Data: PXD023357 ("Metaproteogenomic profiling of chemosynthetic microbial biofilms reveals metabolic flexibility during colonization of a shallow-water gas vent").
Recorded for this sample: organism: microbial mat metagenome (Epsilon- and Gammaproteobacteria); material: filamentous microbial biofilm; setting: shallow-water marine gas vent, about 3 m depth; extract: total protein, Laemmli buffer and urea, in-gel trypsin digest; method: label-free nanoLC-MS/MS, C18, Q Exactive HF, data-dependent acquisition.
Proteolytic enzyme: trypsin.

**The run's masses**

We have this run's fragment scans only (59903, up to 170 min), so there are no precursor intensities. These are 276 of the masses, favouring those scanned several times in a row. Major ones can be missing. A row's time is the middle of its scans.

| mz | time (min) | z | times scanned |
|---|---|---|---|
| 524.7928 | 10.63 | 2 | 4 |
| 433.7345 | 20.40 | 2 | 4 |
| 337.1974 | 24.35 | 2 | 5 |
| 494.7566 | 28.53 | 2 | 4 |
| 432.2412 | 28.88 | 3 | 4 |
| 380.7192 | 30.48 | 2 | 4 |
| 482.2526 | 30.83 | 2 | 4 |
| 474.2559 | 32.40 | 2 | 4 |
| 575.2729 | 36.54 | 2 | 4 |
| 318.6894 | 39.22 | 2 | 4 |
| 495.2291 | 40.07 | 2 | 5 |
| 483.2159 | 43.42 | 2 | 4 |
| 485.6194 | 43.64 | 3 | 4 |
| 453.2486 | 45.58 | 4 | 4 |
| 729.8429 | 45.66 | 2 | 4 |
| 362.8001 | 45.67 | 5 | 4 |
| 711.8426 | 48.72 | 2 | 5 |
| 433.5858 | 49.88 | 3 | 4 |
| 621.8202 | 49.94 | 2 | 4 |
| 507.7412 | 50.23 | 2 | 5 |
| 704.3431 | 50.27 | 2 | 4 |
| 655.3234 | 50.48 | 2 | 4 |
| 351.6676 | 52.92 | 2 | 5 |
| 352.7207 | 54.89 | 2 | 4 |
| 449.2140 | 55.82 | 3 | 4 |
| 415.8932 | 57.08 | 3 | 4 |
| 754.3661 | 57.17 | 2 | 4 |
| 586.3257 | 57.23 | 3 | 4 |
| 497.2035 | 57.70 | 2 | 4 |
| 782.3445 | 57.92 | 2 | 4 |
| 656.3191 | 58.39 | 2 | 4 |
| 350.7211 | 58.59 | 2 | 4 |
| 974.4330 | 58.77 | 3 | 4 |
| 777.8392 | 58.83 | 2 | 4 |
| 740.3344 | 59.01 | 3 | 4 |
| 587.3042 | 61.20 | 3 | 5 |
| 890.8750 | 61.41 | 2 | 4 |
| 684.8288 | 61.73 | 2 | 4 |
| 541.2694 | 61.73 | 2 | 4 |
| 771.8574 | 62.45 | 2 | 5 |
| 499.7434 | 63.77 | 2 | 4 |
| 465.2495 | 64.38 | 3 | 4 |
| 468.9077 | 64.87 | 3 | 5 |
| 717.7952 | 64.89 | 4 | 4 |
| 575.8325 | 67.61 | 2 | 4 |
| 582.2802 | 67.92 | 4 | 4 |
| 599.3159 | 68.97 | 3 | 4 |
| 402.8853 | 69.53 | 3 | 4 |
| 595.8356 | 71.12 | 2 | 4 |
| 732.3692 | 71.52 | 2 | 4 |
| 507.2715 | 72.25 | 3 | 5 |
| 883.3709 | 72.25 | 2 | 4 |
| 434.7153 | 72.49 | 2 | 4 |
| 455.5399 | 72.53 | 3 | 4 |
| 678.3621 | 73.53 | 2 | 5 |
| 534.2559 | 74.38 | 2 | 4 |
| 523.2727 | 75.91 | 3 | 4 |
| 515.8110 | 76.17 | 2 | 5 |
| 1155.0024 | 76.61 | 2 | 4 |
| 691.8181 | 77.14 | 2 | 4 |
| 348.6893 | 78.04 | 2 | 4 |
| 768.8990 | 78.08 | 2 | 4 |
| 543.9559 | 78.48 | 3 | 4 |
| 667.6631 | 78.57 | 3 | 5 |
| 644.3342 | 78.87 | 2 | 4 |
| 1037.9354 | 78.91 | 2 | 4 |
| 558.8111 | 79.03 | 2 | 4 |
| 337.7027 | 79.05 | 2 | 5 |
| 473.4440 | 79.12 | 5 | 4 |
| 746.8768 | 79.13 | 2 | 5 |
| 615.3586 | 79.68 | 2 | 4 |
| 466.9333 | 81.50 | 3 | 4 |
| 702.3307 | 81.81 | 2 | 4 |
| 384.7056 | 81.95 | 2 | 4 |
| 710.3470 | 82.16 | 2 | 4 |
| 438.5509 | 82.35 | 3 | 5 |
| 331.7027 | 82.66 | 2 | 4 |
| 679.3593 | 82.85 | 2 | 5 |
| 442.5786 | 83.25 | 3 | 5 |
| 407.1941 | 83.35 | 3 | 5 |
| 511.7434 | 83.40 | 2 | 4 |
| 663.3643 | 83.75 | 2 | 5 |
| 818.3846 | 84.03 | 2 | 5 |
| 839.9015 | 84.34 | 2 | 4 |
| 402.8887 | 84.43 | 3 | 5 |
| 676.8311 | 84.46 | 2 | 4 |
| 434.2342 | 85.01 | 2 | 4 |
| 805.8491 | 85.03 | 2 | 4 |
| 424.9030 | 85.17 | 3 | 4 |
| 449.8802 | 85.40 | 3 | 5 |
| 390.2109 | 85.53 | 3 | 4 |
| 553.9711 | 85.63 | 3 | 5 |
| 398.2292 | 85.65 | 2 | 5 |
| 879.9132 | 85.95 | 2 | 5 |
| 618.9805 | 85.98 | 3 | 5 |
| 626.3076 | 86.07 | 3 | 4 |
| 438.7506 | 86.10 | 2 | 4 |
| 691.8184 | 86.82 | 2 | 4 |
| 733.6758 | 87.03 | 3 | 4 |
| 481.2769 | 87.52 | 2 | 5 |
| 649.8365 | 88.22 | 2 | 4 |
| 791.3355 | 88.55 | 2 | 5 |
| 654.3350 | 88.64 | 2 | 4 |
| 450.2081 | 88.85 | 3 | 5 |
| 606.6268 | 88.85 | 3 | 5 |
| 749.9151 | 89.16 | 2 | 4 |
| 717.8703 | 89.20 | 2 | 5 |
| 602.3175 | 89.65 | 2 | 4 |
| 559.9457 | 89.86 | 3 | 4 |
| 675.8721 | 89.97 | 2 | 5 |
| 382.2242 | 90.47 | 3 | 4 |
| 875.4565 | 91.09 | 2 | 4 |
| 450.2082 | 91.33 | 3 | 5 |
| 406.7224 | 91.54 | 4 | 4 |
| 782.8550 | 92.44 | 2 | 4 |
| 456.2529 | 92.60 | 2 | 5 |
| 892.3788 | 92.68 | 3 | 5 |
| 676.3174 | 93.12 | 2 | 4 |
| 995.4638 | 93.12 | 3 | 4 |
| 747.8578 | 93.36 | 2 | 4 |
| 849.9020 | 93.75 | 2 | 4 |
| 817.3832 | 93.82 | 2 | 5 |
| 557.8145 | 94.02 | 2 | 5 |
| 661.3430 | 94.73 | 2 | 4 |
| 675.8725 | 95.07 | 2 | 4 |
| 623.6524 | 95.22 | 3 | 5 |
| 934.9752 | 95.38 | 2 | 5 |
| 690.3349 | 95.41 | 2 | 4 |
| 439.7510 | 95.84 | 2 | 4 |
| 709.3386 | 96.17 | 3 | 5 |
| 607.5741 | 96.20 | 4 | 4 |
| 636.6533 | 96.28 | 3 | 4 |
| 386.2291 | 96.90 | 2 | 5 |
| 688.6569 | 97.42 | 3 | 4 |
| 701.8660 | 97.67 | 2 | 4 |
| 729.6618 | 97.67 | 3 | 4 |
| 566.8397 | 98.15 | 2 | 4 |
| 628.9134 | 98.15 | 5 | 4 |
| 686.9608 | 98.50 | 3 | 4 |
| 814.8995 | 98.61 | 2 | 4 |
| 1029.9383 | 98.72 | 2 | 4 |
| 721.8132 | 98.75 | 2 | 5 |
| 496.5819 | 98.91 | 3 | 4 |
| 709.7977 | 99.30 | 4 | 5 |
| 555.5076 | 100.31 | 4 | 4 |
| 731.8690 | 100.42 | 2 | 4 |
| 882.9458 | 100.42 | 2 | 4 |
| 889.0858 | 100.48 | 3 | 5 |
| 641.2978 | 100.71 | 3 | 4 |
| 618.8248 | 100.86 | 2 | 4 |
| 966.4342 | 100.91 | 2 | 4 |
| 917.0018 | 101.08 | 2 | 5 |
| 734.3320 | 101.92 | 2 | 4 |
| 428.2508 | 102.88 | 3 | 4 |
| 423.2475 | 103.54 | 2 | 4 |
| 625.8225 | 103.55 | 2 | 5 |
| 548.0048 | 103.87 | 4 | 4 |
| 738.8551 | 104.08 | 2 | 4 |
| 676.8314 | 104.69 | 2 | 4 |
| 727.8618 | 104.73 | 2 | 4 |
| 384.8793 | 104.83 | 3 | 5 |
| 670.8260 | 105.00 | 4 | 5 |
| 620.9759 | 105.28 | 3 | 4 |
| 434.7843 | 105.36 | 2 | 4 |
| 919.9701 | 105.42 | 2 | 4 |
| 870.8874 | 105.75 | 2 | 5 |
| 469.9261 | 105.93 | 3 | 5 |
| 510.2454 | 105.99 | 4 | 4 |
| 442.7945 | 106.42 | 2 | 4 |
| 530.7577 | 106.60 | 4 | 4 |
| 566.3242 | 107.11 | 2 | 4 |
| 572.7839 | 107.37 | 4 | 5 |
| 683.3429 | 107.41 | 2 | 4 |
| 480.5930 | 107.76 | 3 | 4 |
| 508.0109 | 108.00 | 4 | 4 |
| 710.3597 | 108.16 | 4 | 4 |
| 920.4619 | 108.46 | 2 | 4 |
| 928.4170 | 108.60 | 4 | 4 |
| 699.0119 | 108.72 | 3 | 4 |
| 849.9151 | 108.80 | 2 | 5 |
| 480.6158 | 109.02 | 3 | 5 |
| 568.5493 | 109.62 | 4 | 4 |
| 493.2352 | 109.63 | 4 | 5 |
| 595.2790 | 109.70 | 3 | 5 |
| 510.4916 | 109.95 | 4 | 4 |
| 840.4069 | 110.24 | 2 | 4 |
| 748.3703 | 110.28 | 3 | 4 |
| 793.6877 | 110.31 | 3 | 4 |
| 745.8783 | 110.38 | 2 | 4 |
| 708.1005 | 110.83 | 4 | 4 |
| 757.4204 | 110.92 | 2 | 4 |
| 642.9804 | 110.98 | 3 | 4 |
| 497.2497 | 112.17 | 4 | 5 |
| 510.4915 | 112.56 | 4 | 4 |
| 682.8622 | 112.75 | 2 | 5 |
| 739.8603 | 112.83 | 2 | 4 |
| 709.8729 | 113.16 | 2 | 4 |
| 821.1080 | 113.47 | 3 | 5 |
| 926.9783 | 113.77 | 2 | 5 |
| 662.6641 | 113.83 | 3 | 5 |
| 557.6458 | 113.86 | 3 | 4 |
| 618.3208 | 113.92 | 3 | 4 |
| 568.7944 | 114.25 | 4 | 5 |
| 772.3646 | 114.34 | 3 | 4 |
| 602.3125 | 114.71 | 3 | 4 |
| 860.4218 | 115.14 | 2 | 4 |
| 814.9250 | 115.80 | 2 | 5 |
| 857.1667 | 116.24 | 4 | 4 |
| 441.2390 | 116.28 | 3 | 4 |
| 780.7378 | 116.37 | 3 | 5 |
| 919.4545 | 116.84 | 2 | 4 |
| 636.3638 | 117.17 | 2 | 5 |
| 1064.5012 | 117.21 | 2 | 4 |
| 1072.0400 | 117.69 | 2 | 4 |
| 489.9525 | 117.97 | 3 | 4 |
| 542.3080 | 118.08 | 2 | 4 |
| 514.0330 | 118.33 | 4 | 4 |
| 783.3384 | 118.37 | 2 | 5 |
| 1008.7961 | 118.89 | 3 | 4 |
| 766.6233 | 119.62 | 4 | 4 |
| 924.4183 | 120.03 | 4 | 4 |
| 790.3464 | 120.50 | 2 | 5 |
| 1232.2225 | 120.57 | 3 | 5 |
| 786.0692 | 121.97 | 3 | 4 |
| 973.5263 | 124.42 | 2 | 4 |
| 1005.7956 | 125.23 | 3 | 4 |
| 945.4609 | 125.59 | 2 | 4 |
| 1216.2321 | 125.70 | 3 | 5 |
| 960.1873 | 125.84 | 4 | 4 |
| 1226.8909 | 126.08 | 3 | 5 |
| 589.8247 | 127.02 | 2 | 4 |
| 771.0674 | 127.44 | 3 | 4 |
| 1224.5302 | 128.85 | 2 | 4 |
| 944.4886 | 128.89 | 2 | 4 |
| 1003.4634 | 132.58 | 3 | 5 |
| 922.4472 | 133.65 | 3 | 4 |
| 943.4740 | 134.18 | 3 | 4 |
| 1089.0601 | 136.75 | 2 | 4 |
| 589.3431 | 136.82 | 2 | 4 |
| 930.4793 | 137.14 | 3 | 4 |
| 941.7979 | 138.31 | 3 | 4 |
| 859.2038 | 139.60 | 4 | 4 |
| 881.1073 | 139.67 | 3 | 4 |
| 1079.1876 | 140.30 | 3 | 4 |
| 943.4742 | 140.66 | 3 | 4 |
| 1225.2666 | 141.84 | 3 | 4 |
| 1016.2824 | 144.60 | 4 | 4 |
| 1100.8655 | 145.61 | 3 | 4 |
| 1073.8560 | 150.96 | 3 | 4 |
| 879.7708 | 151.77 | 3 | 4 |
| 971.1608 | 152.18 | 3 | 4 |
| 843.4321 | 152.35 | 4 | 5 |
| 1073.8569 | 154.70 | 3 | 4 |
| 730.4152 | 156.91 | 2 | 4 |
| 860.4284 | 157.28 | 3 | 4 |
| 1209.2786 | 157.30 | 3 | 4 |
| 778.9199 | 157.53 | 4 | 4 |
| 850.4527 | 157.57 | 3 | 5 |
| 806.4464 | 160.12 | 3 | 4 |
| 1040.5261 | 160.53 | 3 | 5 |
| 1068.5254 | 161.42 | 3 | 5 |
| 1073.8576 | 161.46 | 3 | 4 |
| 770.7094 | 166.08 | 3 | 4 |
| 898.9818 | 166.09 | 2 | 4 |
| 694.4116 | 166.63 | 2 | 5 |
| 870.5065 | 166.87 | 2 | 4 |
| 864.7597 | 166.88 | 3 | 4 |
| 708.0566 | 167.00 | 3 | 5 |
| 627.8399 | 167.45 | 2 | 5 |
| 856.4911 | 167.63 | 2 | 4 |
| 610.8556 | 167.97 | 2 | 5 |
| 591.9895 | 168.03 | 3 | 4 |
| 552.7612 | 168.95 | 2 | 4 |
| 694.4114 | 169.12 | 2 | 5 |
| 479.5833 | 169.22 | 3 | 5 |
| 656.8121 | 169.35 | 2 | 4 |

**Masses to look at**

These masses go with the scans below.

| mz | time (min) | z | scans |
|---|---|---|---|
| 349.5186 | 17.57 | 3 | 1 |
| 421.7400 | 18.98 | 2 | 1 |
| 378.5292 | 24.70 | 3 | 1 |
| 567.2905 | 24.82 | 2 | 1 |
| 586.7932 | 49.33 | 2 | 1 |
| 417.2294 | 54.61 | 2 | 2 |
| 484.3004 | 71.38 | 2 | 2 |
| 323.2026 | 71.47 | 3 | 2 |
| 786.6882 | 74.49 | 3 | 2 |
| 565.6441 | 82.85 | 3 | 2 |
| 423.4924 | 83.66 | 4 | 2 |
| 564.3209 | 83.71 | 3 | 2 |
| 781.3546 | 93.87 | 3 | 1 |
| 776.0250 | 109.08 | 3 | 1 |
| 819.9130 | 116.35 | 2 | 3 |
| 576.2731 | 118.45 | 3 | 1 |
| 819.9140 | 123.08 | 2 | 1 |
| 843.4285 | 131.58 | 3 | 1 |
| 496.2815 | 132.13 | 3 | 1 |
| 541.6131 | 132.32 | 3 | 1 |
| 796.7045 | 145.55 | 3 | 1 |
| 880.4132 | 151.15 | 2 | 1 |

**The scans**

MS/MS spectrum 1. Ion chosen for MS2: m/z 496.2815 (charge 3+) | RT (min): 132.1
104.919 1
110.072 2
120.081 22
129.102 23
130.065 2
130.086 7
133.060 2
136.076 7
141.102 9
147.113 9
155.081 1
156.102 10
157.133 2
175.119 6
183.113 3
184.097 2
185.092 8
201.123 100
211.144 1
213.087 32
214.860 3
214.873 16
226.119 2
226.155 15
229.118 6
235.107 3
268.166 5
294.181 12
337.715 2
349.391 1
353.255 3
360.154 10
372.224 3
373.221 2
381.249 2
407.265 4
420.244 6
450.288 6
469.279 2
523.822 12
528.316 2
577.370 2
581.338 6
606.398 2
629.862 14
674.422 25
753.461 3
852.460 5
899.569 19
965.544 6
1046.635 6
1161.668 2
Fragment assignments:
201.123 a2
213.087 int(PD)
674.422 y6
129.102 y1-H2O
120.081 F immonium
899.569 y8
226.155 int(PK)
629.862 y11 2+
523.822 y9 2+
294.181 y2
360.154 int(PDF)
147.113 y1
185.092 int(PD-CO)
130.086 y1-NH3
420.244 y11 3+
229.118 b2
450.288 y8 2+
581.338 y10 2+
1046.635 y9
268.166 int(PGI)
407.265 y3
606.398 int(PKPGII)
528.316 int(PGIIF)
381.249 int(PGII)
337.715 y6 2+
1161.668 y10
373.221 int(FPK)
577.370 y5
155.081 int(PG)
211.144 int(IP)
Top hit: DIPDFPKPGIIFK [99%]

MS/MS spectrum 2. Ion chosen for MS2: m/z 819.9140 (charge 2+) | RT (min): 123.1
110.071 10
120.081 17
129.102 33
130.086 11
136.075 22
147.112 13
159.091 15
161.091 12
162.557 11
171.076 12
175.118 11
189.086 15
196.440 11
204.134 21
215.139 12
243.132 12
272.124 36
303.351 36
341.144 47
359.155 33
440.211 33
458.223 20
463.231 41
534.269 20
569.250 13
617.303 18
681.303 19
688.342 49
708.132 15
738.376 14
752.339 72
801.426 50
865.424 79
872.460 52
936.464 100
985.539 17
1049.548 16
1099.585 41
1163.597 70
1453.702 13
Fragment assignments:
936.464 y9
865.424 y8
752.339 y7
1163.597 y11
872.460 y9-CH4SO
801.426 y8-CH4SO
688.342 y7-CH4SO
1099.585 y11-CH4SO
463.231 y4
272.124 b3-H2O
129.102 y1-H2O
359.155 b4-H2O
204.134 y2
534.269 y5
458.223 b5-H2O
681.303 y6
617.303 y6-CH4SO
1049.548 y10
189.086 b2
147.112 y1
171.076 b2-H2O
161.091 a2
130.086 y1-NH3
Top hit: STTSVNLAIAM[Oxidation]AMQGK [99%]

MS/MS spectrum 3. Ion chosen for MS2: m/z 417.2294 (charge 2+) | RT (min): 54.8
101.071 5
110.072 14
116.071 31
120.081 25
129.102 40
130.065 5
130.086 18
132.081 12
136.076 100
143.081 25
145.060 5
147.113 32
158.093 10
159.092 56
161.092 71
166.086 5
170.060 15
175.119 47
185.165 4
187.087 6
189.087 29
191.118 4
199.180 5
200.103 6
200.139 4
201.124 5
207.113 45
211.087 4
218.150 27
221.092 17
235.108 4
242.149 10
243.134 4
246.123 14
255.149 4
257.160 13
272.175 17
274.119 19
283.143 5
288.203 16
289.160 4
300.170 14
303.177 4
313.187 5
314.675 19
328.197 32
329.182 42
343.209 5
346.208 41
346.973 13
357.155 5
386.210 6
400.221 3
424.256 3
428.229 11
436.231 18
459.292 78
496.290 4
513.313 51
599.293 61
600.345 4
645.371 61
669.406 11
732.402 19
Fragment assignments:
459.292 y4
161.092 a2
645.371 y5
159.092 W immonium
329.182 y3-NH3
346.208 y3
129.102 y1-H2O
328.197 y3-H2O
147.113 y1
189.087 b2
218.150 y2
274.119 int(SW)
732.402 y6
314.675 y5-NH3 2+
130.086 y1-NH3
272.175 int(WI-CO)
246.123 int(SW-CO)
300.170 int(WI)
428.229 int(WIQ)
242.149 int(IQ)
200.103 int(QA)
201.124 y2-NH3
313.187 int(IQA)
101.071 Q immonium
357.155 b3-H2O
200.139 y2-H2O
Top hit: TSWIQAK [95%]

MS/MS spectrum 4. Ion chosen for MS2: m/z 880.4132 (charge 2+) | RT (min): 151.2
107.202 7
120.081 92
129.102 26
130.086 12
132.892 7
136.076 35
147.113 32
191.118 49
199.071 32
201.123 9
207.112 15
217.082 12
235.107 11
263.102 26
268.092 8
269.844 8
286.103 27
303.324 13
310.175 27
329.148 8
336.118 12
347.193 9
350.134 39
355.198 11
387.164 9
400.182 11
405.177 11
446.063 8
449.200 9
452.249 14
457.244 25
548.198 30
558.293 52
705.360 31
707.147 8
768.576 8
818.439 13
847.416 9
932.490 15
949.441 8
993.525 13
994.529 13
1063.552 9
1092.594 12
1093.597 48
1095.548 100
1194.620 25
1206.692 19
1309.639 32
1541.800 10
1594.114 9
Fragment assignments:
1095.548 y8
120.081 F immonium
558.293 y4
350.134 int(SFD)
136.076 Y immonium
147.113 y1
1309.639 y10
199.071 b2-H2O
705.360 y5
548.198 b5-H2O
310.175 y2
286.103 b3-H2O
263.102 int(FD)
129.102 y1-H2O
457.244 y3
1194.620 y9
207.112 int(SF-CO)
932.490 y7
818.439 y6
130.086 y1-NH3
217.082 b2
235.107 int(SF)
449.200 int(SFDV)
Top hit: ESSFDVYNLFTFYK [99%]

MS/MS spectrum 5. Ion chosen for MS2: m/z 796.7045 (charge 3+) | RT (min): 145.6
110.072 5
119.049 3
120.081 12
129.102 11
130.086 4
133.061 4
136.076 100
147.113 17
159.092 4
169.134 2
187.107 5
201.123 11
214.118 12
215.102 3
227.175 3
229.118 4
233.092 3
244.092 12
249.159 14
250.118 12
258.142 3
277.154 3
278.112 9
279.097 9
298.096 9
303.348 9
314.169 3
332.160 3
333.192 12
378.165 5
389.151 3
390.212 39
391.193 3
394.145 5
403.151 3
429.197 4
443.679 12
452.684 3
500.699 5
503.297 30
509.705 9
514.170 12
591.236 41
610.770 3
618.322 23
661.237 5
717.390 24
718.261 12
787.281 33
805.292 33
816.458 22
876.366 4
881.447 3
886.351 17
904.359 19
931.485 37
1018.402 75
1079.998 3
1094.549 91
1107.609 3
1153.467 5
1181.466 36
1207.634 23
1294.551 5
Fragment assignments:
136.076 Y immonium
1094.549 y9
1018.402 b9
591.236 b10 2+
390.212 y3
931.485 y8
1181.466 b10
787.281 b7-H2O
805.292 b7
503.297 y4
717.390 y6
1207.634 y10
618.322 y5
816.458 y7
904.359 b8
886.351 b8-H2O
147.113 y1
249.159 int(YI-CO)
250.118 int(NY-CO)
214.118 int(VN)
120.081 F immonium
718.261 b6
443.679 b8-H2O 2+
514.170 b4
333.192 y2
129.102 y1-H2O
201.123 int(DI-CO)
509.705 b9 2+
298.096 b2
278.112 int(NY)
279.097 int(YD)
661.237 b5
1294.551 b11
500.699 b9-H2O 2+
110.072 H immonium
1153.467 a10
378.165 int(YDV)
394.145 b7-H2O 2+
187.107 int(SV)
130.086 y1-NH3
229.118 int(DI)
159.092 W immonium
429.197 int(DVVD)
876.366 a8
391.193 int(NYI)
215.102 int(DV)
452.684 b8 2+
403.151 b7 2+
277.154 int(YI)
314.169 int(DVV)
Top hit: HC[Carbamidomethyl]DTFGSVNYIYDVVDIGWK [99%]

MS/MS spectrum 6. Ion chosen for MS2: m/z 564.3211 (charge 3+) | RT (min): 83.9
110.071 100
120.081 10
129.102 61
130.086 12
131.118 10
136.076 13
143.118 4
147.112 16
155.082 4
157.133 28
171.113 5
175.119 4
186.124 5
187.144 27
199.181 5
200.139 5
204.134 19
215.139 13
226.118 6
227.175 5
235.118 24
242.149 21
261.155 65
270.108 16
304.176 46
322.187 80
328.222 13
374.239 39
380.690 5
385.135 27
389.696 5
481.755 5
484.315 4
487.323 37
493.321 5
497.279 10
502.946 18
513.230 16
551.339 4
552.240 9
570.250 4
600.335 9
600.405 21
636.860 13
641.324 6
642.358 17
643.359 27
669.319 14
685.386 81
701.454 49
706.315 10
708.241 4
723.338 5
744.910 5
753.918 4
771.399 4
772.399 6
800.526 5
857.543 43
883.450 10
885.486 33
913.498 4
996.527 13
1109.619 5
Fragment assignments:
110.071 H immonium
685.386 y14 2+
322.187 b3
261.155 y3
129.102 y1-H2O
701.454 y7
304.176 b3-H2O
857.543 y9
374.239 y4
487.323 y5
157.133 a2
187.144 int(TI-CO)
385.135 int(PGDD)
235.118 int(HP)
600.405 y6
204.134 y2
502.946 y15 3+
270.108 int(PGD)
147.112 y1
513.230 int(PGDDK)
636.860 y13 2+
215.139 int(TI)
328.222 int(TIL)
130.086 y1-NH3
706.315 b7
199.181 int(IL-CO)
186.124 y2-H2O
744.910 y15-H2O 2+
493.321 y10 2+
800.526 y8
171.113 int(IG)
227.175 int(IL)
753.918 y15 2+
570.250 int(PGDDKG)
155.082 int(PG)
484.315 y10-H2O 2+
143.118 int(IG-CO)
Top hit: ALHPGDDKGVTILIGGK [99%]

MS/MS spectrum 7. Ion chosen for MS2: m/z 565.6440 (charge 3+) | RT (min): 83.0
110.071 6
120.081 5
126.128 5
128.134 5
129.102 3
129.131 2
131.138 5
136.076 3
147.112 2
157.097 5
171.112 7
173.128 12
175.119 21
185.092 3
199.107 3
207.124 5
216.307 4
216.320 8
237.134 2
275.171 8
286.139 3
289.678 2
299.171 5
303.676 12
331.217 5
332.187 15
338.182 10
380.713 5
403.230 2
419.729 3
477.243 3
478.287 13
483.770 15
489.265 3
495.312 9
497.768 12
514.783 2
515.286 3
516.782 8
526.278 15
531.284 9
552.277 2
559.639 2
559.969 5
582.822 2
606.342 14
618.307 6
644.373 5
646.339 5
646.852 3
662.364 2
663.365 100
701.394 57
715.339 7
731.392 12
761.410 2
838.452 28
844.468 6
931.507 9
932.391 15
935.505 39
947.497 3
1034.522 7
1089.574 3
Fragment assignments:
701.394 y6
935.505 y8
838.452 y7
175.119 y1
531.284 y4
516.782 y9 2+
110.071 H immonium
299.171 int(GIQ)
157.097 b3-H2O 2+
644.373 y5
120.081 F immonium
1089.574 y10
419.729 y7 2+
403.230 y3
559.639 precursor-H2O 3+
Top hit: TKTFQGPPHGIQVER [90%]

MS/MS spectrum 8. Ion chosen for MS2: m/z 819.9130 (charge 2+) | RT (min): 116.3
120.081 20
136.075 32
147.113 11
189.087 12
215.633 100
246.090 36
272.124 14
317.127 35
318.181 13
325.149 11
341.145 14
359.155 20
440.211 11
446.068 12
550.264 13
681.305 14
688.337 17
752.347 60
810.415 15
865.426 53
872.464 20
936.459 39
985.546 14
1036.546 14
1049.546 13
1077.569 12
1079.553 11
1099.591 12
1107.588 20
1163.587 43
The same precursor as scan 2, but 7 min earlier. A modification may sit on another residue here, which would move the fragments between the two sites. Recurring here: that scan's b2, y1, y6, y7, y8, y9, y10 and y11.
Fragment assignments:
752.347 y7
865.426 y8
1163.587 y11
936.459 y9
872.464 y9-CH4SO
359.155 b4-H2O
272.124 b3-H2O
985.546 y10-CH4SO
681.305 y6
1049.546 y10
550.264 y5
1099.591 y11-CH4SO
189.087 b2
147.113 y1
Top hit: STTSVNLAIAMAM[Oxidation]QGK [98%]

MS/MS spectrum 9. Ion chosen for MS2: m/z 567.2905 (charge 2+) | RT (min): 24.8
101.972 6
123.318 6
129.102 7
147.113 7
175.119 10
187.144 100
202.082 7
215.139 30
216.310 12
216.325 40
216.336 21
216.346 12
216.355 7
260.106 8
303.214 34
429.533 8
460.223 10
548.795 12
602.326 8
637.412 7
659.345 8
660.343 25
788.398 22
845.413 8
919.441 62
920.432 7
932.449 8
Fragment assignments:
187.144 a2
919.441 y7
303.214 y2
215.139 b2
660.343 y5
788.398 y6
460.223 y7 2+
175.119 y1
260.106 int(MQ)
Top hit: TIMQNQDKR [99%]

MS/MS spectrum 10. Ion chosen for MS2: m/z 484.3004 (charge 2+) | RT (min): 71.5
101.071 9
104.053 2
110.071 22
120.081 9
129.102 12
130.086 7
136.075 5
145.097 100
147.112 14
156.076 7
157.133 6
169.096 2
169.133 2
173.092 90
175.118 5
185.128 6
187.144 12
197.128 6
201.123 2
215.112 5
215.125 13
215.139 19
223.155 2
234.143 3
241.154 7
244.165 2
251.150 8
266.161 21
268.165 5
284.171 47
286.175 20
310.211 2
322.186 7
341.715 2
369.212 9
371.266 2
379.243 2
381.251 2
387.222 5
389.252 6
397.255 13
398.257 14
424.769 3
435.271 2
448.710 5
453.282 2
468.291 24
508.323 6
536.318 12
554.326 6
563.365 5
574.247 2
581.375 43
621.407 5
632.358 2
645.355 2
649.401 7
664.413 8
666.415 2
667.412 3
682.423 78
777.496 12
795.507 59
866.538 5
Fragment assignments:
145.097 a2
173.092 b2
682.423 y6
795.507 y7
284.171 y2
581.375 y5
468.291 y4
110.071 H immonium
266.161 y2-H2O
286.175 b3
215.139 int(LT)
147.112 y1
398.257 y7 2+
397.255 y3
187.144 int(LT-CO)
129.102 y1-H2O
777.496 y7-H2O
369.212 b4-H2O
251.150 int(LH)
664.413 y6-H2O
130.086 y1-NH3
322.186 int(ALH)
389.252 y7-H2O 2+
157.133 int(AL-CO)
197.128 int(LT-H2O)
185.128 int(AL)
387.222 b4
268.165 b3-H2O
866.538 y8
424.769 y8-H2O 2+
223.155 int(LH-CO)
435.271 int(LALH)
379.243 y3-H2O
341.715 y6 2+
666.415 b7-H2O
Top hit: TALTLALHK [99%]

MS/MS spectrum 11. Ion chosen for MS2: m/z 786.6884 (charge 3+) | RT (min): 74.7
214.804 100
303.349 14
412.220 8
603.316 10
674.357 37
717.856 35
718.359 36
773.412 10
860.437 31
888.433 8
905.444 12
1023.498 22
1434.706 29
Fragment assignments:
674.357 y6
718.359 y12 2+ 13C
717.856 y12 2+
860.437 y7
1434.706 y12
1023.498 y8
603.316 y5
412.220 int(PADK)
Top hit: DTM[Oxidation]GEM[Oxidation]QVPADKYWAAQTQR [90%]

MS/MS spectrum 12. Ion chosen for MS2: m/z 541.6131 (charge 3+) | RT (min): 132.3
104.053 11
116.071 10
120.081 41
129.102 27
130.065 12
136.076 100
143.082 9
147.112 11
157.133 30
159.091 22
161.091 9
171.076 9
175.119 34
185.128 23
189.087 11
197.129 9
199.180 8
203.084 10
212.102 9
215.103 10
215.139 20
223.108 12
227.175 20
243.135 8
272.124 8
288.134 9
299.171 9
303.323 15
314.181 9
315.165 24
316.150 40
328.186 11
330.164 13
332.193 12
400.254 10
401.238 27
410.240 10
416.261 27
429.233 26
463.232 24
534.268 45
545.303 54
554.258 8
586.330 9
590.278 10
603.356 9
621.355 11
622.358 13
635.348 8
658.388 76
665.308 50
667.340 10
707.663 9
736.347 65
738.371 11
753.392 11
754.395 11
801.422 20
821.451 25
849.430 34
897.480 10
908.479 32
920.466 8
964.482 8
Relative to scan 8, this peptide measures about 15.99 Da lighter. The peaks in common include scan 8's b2 and y1. Shifted by that mass: that scan's y5 to 534.268, y6 to 665.308, y7 to 736.347, y8 to 849.430, y9 to 920.466.
Fragment assignments:
736.347 y7
665.308 y6
534.268 y5
849.430 y8
129.102 y1-H2O
315.165 y3-NH3
463.232 y4
332.193 y3
147.112 y1
189.087 b2
104.053 M immonium
590.278 b6
299.171 int(NLA)
171.076 b2-H2O
314.181 y3-H2O
161.091 a2
920.466 y9
272.124 b3-H2O
Top hit: STTSVNLAIAMAMQGK [99%]

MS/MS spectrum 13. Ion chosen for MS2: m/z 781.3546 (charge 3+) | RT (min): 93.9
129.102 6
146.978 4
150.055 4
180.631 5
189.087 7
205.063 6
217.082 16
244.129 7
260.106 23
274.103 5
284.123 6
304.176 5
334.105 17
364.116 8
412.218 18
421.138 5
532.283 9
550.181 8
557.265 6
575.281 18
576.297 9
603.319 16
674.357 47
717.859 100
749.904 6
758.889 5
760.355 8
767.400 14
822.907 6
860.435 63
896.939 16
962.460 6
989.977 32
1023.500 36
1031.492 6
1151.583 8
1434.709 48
Compared with scan 11, this peptide measures about 16.00 Da lighter. Recurring here: that scan's y5, y6, y7, y8, y12 and y12 2+.
Fragment assignments:
717.859 y12 2+
860.435 y7
1434.709 y12
674.357 y6
1023.500 y8
989.977 y17 2+
260.106 int(MQ)
412.218 int(PADK)
575.281 int(PADKY)
334.105 int(M[Oxidation]GE)
896.939 y15 2+
217.082 b2
603.319 y5
767.400 y13 2+
576.297 y9 2+
532.283 y4
364.116 b3
1151.583 y9
550.181 b5
189.087 a2
244.129 int(DK)
205.063 int(M[Oxidation]G)
284.123 int(PAD)
822.907 y14-NH3 2+
421.138 b4
Top hit: DTM[Oxidation]GEMQVPADKYWAAQTQR [99%]

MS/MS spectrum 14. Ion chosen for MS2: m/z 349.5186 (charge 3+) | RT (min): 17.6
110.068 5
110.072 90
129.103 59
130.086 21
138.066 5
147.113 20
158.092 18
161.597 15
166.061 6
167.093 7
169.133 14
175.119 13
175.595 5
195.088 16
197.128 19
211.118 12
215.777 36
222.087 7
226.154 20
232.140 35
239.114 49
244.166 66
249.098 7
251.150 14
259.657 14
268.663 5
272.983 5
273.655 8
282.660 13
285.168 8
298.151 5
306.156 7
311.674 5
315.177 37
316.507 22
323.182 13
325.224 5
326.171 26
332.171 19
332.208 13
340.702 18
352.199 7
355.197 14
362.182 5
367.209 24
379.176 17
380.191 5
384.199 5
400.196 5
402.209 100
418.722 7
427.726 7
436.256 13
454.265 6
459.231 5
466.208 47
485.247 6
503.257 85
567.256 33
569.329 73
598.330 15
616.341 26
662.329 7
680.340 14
Fragment assignments:
402.209 y4-CH4SO
110.072 H immonium
503.257 y5-CH4SO
466.208 y4
315.177 y3-CH4SO
232.140 y2
567.256 y5
616.341 y6-CH4SO
367.209 b3
158.092 y1-NH3
379.176 y3
680.340 y6
175.119 y1
282.660 b5-NH3 2+
352.199 int(THL)
662.329 y6-H2O
175.595 b3-NH3 2+
400.196 y7-H2O 2+
Top hit: KTHLTSM[Oxidation]GR [99%]

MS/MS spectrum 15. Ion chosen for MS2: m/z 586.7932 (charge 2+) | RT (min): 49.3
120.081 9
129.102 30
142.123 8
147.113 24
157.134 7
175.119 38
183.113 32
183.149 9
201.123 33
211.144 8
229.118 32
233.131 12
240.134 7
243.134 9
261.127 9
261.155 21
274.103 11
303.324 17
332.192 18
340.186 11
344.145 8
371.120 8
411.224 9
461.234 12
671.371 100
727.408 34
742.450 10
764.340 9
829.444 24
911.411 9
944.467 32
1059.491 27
Fragment assignments:
671.371 y6
201.123 a2
944.467 y9
229.118 b2
129.102 y1-H2O
1059.491 y10
829.444 y8
147.113 y1
261.155 y2
332.192 y3
461.234 y4
274.103 int(DGT)
340.186 int(PLE)
183.149 int(PL-CO)
411.224 int(PLEA)
243.134 int(LE)
344.145 b3
211.144 int(PL)
Top hit: LDDGTPLEANK [99%]

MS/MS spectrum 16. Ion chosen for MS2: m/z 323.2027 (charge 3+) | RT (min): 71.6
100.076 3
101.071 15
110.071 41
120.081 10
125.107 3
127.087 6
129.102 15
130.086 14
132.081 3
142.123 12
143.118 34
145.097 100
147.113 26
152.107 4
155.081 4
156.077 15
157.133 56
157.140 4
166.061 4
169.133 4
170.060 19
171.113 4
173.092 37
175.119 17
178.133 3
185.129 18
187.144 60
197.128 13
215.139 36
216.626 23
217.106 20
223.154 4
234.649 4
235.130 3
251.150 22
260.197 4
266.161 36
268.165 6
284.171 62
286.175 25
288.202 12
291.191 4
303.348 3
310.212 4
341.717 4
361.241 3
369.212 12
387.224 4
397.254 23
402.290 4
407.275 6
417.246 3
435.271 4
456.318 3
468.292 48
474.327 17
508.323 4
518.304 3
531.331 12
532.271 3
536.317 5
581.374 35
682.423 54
The same neutral mass as scan 10, at another charge and at about the same time. The peaks in common include scan 10's b4, y1, y2, y3, y4, y5, y6 and y6 2+.
Fragment assignments:
145.097 a2
284.171 y2
187.144 int(LT-CO)
157.133 int(AL-CO)
682.423 y6
468.292 y4
110.071 H immonium
173.092 b2
215.139 int(LT)
266.161 y2-H2O
581.374 y5
147.113 y1
286.175 b3
397.254 y3
251.150 int(LH)
185.129 int(AL)
129.102 y1-H2O
130.086 y1-NH3
197.128 int(LT-H2O)
369.212 b4-H2O
268.165 b3-H2O
155.081 b2-H2O
435.271 int(LALH)
341.717 y6 2+
234.649 y4 2+
387.224 b4
223.154 int(LH-CO)
291.191 y5 2+
Top hit: TALTLALHK [99%]

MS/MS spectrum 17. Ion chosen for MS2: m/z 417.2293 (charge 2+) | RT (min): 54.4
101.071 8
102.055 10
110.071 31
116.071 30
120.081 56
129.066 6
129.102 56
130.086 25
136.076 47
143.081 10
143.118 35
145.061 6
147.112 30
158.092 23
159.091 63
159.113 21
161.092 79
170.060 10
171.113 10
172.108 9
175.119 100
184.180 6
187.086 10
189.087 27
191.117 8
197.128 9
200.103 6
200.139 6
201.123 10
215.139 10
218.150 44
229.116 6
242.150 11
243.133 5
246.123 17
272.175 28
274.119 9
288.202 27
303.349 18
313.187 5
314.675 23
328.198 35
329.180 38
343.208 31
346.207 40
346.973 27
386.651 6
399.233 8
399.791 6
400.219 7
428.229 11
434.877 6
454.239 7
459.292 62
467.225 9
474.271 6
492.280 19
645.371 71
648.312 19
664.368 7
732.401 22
Same precursor as scan 3 and at about the same time. Shared peaks include that scan's b2, y1, y2, y3, y4, y5 and y6.
Fragment assignments:
161.092 a2
645.371 y5
159.091 W immonium
459.292 y4
129.102 y1-H2O
218.150 y2
346.207 y3
329.180 y3-NH3
328.198 y3-H2O
147.112 y1
189.087 b2
130.086 y1-NH3
314.675 y5-NH3 2+
732.401 y6
428.229 int(WIQ)
201.123 y2-NH3
101.071 Q immonium
200.139 y2-H2O
313.187 int(IQA)
Top hit: TSWIQAK [98%]

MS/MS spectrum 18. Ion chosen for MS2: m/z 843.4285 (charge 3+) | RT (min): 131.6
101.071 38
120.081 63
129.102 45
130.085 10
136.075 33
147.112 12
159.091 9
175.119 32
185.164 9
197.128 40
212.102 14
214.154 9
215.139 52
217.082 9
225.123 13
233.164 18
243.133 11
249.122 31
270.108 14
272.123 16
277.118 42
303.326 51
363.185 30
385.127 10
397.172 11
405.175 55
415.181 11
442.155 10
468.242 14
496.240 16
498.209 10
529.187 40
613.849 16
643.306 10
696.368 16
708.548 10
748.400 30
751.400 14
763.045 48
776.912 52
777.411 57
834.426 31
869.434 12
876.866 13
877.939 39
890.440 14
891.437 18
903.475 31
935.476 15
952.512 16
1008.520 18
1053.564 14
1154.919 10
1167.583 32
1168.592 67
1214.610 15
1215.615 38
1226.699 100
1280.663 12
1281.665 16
Fragment assignments:
1226.699 y10
120.081 F immonium
777.411 y14 2+ 13C
215.139 a2
776.912 y14 2+
129.102 y1-H2O
877.939 y16 2+
101.071 Q immonium
903.475 y7
834.426 y15 2+
748.400 y13 2+
613.849 y10 2+
496.240 b5-H2O
272.123 int(DGV)
212.102 int(GPG)
270.108 int(N[Deamidated]GP)
225.123 b2-H2O
147.112 y1
869.434 y16-NH3 2+
243.133 b2
397.172 b4-H2O
415.181 b4
130.085 y1-NH3
643.306 b6-H2O
Top hit: EIDGVFLSN[Deamidated]GPGDPLILKEEQEK [90%]

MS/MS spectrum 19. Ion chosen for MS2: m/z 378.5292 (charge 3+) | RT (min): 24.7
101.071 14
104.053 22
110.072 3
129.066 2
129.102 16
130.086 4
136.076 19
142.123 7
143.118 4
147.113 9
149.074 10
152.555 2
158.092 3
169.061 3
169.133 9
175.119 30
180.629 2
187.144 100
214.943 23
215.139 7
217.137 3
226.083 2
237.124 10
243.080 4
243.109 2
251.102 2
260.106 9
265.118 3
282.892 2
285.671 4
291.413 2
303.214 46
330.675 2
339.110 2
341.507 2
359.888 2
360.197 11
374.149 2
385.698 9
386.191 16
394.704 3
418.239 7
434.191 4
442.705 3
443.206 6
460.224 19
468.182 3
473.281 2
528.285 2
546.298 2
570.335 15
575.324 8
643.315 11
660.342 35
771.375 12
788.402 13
The same neutral mass as scan 9, at another charge and at about the same time. Shared peaks include scan 9's b2, y1, y2, y5, y6 and y7 2+.
Fragment assignments:
187.144 a2
303.214 y2
660.342 y5
175.119 y1
104.053 M immonium
460.224 y7 2+
386.191 y6-NH3 2+
101.071 Q immonium
788.402 y6
771.375 y6-NH3
643.315 y5-NH3
260.106 int(MQ)
385.698 y6-H2O 2+
215.139 b2
418.239 y3
394.704 y6 2+
158.092 y1-NH3
374.149 int(MQN)
528.285 y4-H2O
243.109 int(QN)
546.298 y4
330.675 y5 2+
Top hit: TIMQNQDKR [99%]

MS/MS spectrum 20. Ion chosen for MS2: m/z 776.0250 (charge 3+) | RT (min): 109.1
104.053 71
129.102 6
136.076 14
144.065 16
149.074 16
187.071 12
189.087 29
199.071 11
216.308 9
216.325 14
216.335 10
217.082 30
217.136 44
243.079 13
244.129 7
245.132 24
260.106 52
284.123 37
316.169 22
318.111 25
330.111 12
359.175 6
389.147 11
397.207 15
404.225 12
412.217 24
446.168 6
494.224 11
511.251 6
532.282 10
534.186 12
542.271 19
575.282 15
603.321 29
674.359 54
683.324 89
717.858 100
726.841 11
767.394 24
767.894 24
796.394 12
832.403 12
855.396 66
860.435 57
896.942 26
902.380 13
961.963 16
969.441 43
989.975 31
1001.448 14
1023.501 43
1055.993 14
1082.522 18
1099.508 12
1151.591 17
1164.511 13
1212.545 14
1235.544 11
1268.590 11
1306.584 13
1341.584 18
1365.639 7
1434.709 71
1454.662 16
Compared with scan 13, this peptide measures about 15.99 Da lighter. The peaks in common include that scan's y7, y8, y9, y12, y12 2+, y13 2+, y15 2+ and y17 2+. Shifted by that mass: scan 13's b5 to 534.186.
Fragment assignments:
717.858 y12 2+
1434.709 y12
104.053 M immonium
860.435 y7
674.359 y6
260.106 int(MQ)
1023.501 y8
284.123 int(PAD)
989.975 y17 2+
217.082 b2
603.321 y5
189.087 a2
896.942 y15 2+
318.111 int(MGE)
767.894 y13 2+ 13C
412.217 int(PADK)
767.394 y13 2+
1151.591 y9
575.282 int(PADKY)
136.076 Y immonium
187.071 int(GE)
534.186 b5
330.111 b3-H2O
404.225 y3
389.147 int(EMQ)
199.071 b2-H2O
532.282 y4
244.129 int(DK)
359.175 int(MQV)
446.168 int(GEMQ)
Top hit: DTMGEMQVPADKYWAAQTQR [99%]

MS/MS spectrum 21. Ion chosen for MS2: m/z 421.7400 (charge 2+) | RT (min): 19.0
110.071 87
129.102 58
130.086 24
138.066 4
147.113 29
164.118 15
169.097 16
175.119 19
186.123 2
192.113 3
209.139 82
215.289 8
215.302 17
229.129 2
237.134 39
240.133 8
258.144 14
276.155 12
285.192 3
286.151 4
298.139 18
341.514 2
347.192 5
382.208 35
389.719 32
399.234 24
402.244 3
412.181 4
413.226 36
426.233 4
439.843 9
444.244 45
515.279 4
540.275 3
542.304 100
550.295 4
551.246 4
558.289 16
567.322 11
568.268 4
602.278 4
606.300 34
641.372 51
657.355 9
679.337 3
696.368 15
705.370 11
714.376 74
Fragment assignments:
714.376 y7
129.102 y1-H2O
444.244 y4
413.226 precursor-NH3 2+
382.208 b4-NH3
147.113 y1
130.086 y1-NH3
399.234 b4
298.139 int(PAQ[Deamidated])
169.097 b2-NH3
558.289 y5
696.368 b7
258.144 y2-H2O
276.155 y2
567.322 b6
657.355 y6
240.133 b5-NH3 2+
347.192 y3
412.181 int(NPAQ[Deamidated])
426.233 y4-H2O
550.295 b6-NH3
679.337 b7-NH3
285.192 b3
186.123 b2
Top hit: KGVNPAQ[Deamidated]K [99%]

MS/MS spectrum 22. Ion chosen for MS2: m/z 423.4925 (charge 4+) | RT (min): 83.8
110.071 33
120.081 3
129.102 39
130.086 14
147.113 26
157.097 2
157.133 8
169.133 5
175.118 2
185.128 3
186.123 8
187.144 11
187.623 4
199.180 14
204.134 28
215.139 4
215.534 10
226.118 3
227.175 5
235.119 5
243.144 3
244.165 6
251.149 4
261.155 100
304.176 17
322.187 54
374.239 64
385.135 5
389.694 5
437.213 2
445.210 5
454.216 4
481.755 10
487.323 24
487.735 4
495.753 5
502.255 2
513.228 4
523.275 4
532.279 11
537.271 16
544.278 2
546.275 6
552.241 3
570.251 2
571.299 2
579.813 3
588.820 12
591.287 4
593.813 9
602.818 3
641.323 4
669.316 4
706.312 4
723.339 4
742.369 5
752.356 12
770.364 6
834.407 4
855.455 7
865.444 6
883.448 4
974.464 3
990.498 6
Same neutral mass as scan 6, in a different charge state and at about the same time. Recurring here: scan 6's b3, b7, y1, y2, y3, y4 and y5.
Fragment assignments:
261.155 y3
374.239 y4
322.187 b3
129.102 y1-H2O
110.071 H immonium
204.134 y2
147.113 y1
487.323 y5
304.176 b3-H2O
537.271 b11-H2O 2+
199.180 int(IL-CO)
130.086 y1-NH3
187.144 int(TI-CO)
593.813 b12-H2O 2+
186.123 y2-H2O
157.133 a2
990.498 b10
546.275 b11 2+
244.165 y5 2+
235.119 int(HP)
385.135 int(PGDD)
495.753 b10 2+
227.175 int(IL)
187.623 y4 2+
834.407 b8
513.228 int(PGDDK)
215.139 int(TI)
591.287 b6
706.312 b7
251.149 int(LH)
185.128 b2
602.818 b12 2+
243.144 y3-H2O
157.097 int(GV)
437.213 b9-H2O 2+
570.251 int(PGDDKG)
Top hit: ALHPGDDKGVTILIGGK [99%]

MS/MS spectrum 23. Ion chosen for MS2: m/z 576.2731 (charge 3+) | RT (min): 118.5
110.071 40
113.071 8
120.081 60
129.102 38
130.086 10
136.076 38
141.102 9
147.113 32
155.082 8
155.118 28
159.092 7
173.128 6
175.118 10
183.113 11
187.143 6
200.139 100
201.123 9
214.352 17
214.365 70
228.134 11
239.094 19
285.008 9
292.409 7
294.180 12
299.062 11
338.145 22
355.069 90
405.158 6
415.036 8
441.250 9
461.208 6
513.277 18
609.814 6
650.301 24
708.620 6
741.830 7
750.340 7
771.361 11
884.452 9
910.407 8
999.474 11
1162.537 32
Fragment assignments: nothing assigned
Top hit: unknown

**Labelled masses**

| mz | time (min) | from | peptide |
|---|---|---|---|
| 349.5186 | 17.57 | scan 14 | KTHLTSM[Oxidation]GR |
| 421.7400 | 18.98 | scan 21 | KGVNPAQ[Deamidated]K |
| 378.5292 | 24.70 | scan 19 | TIMQNQDKR |
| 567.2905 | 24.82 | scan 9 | TIMQNQDKR |
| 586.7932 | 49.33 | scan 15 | LDDGTPLEANK |
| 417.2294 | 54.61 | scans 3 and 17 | TSWIQAK |
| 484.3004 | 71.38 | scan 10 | TALTLALHK |
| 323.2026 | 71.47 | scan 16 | TALTLALHK |
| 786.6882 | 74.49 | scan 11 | DTM[Oxidation]GEM[Oxidation]QVPADKYWAAQTQR |
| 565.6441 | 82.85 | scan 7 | TKTFQGPPHGIQVER |
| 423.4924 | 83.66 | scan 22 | ALHPGDDKGVTILIGGK |
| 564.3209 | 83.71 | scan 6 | ALHPGDDKGVTILIGGK |
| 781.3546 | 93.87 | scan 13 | DTM[Oxidation]GEMQVPADKYWAAQTQR |
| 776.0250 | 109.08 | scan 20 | DTMGEMQVPADKYWAAQTQR |
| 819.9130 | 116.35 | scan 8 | STTSVNLAIAMAM[Oxidation]QGK |
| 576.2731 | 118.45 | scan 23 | not assigned |
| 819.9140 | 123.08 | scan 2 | STTSVNLAIAM[Oxidation]AMQGK |
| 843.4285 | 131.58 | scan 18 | EIDGVFLSN[Deamidated]GPGDPLILKEEQEK |
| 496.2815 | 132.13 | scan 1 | DIPDFPKPGIIFK |
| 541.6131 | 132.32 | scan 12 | STTSVNLAIAMAMQGK |
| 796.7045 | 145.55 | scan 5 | HC[Carbamidomethyl]DTFGSVNYIYDVVDIGWK |
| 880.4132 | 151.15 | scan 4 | ESSFDVYNLFTFYK |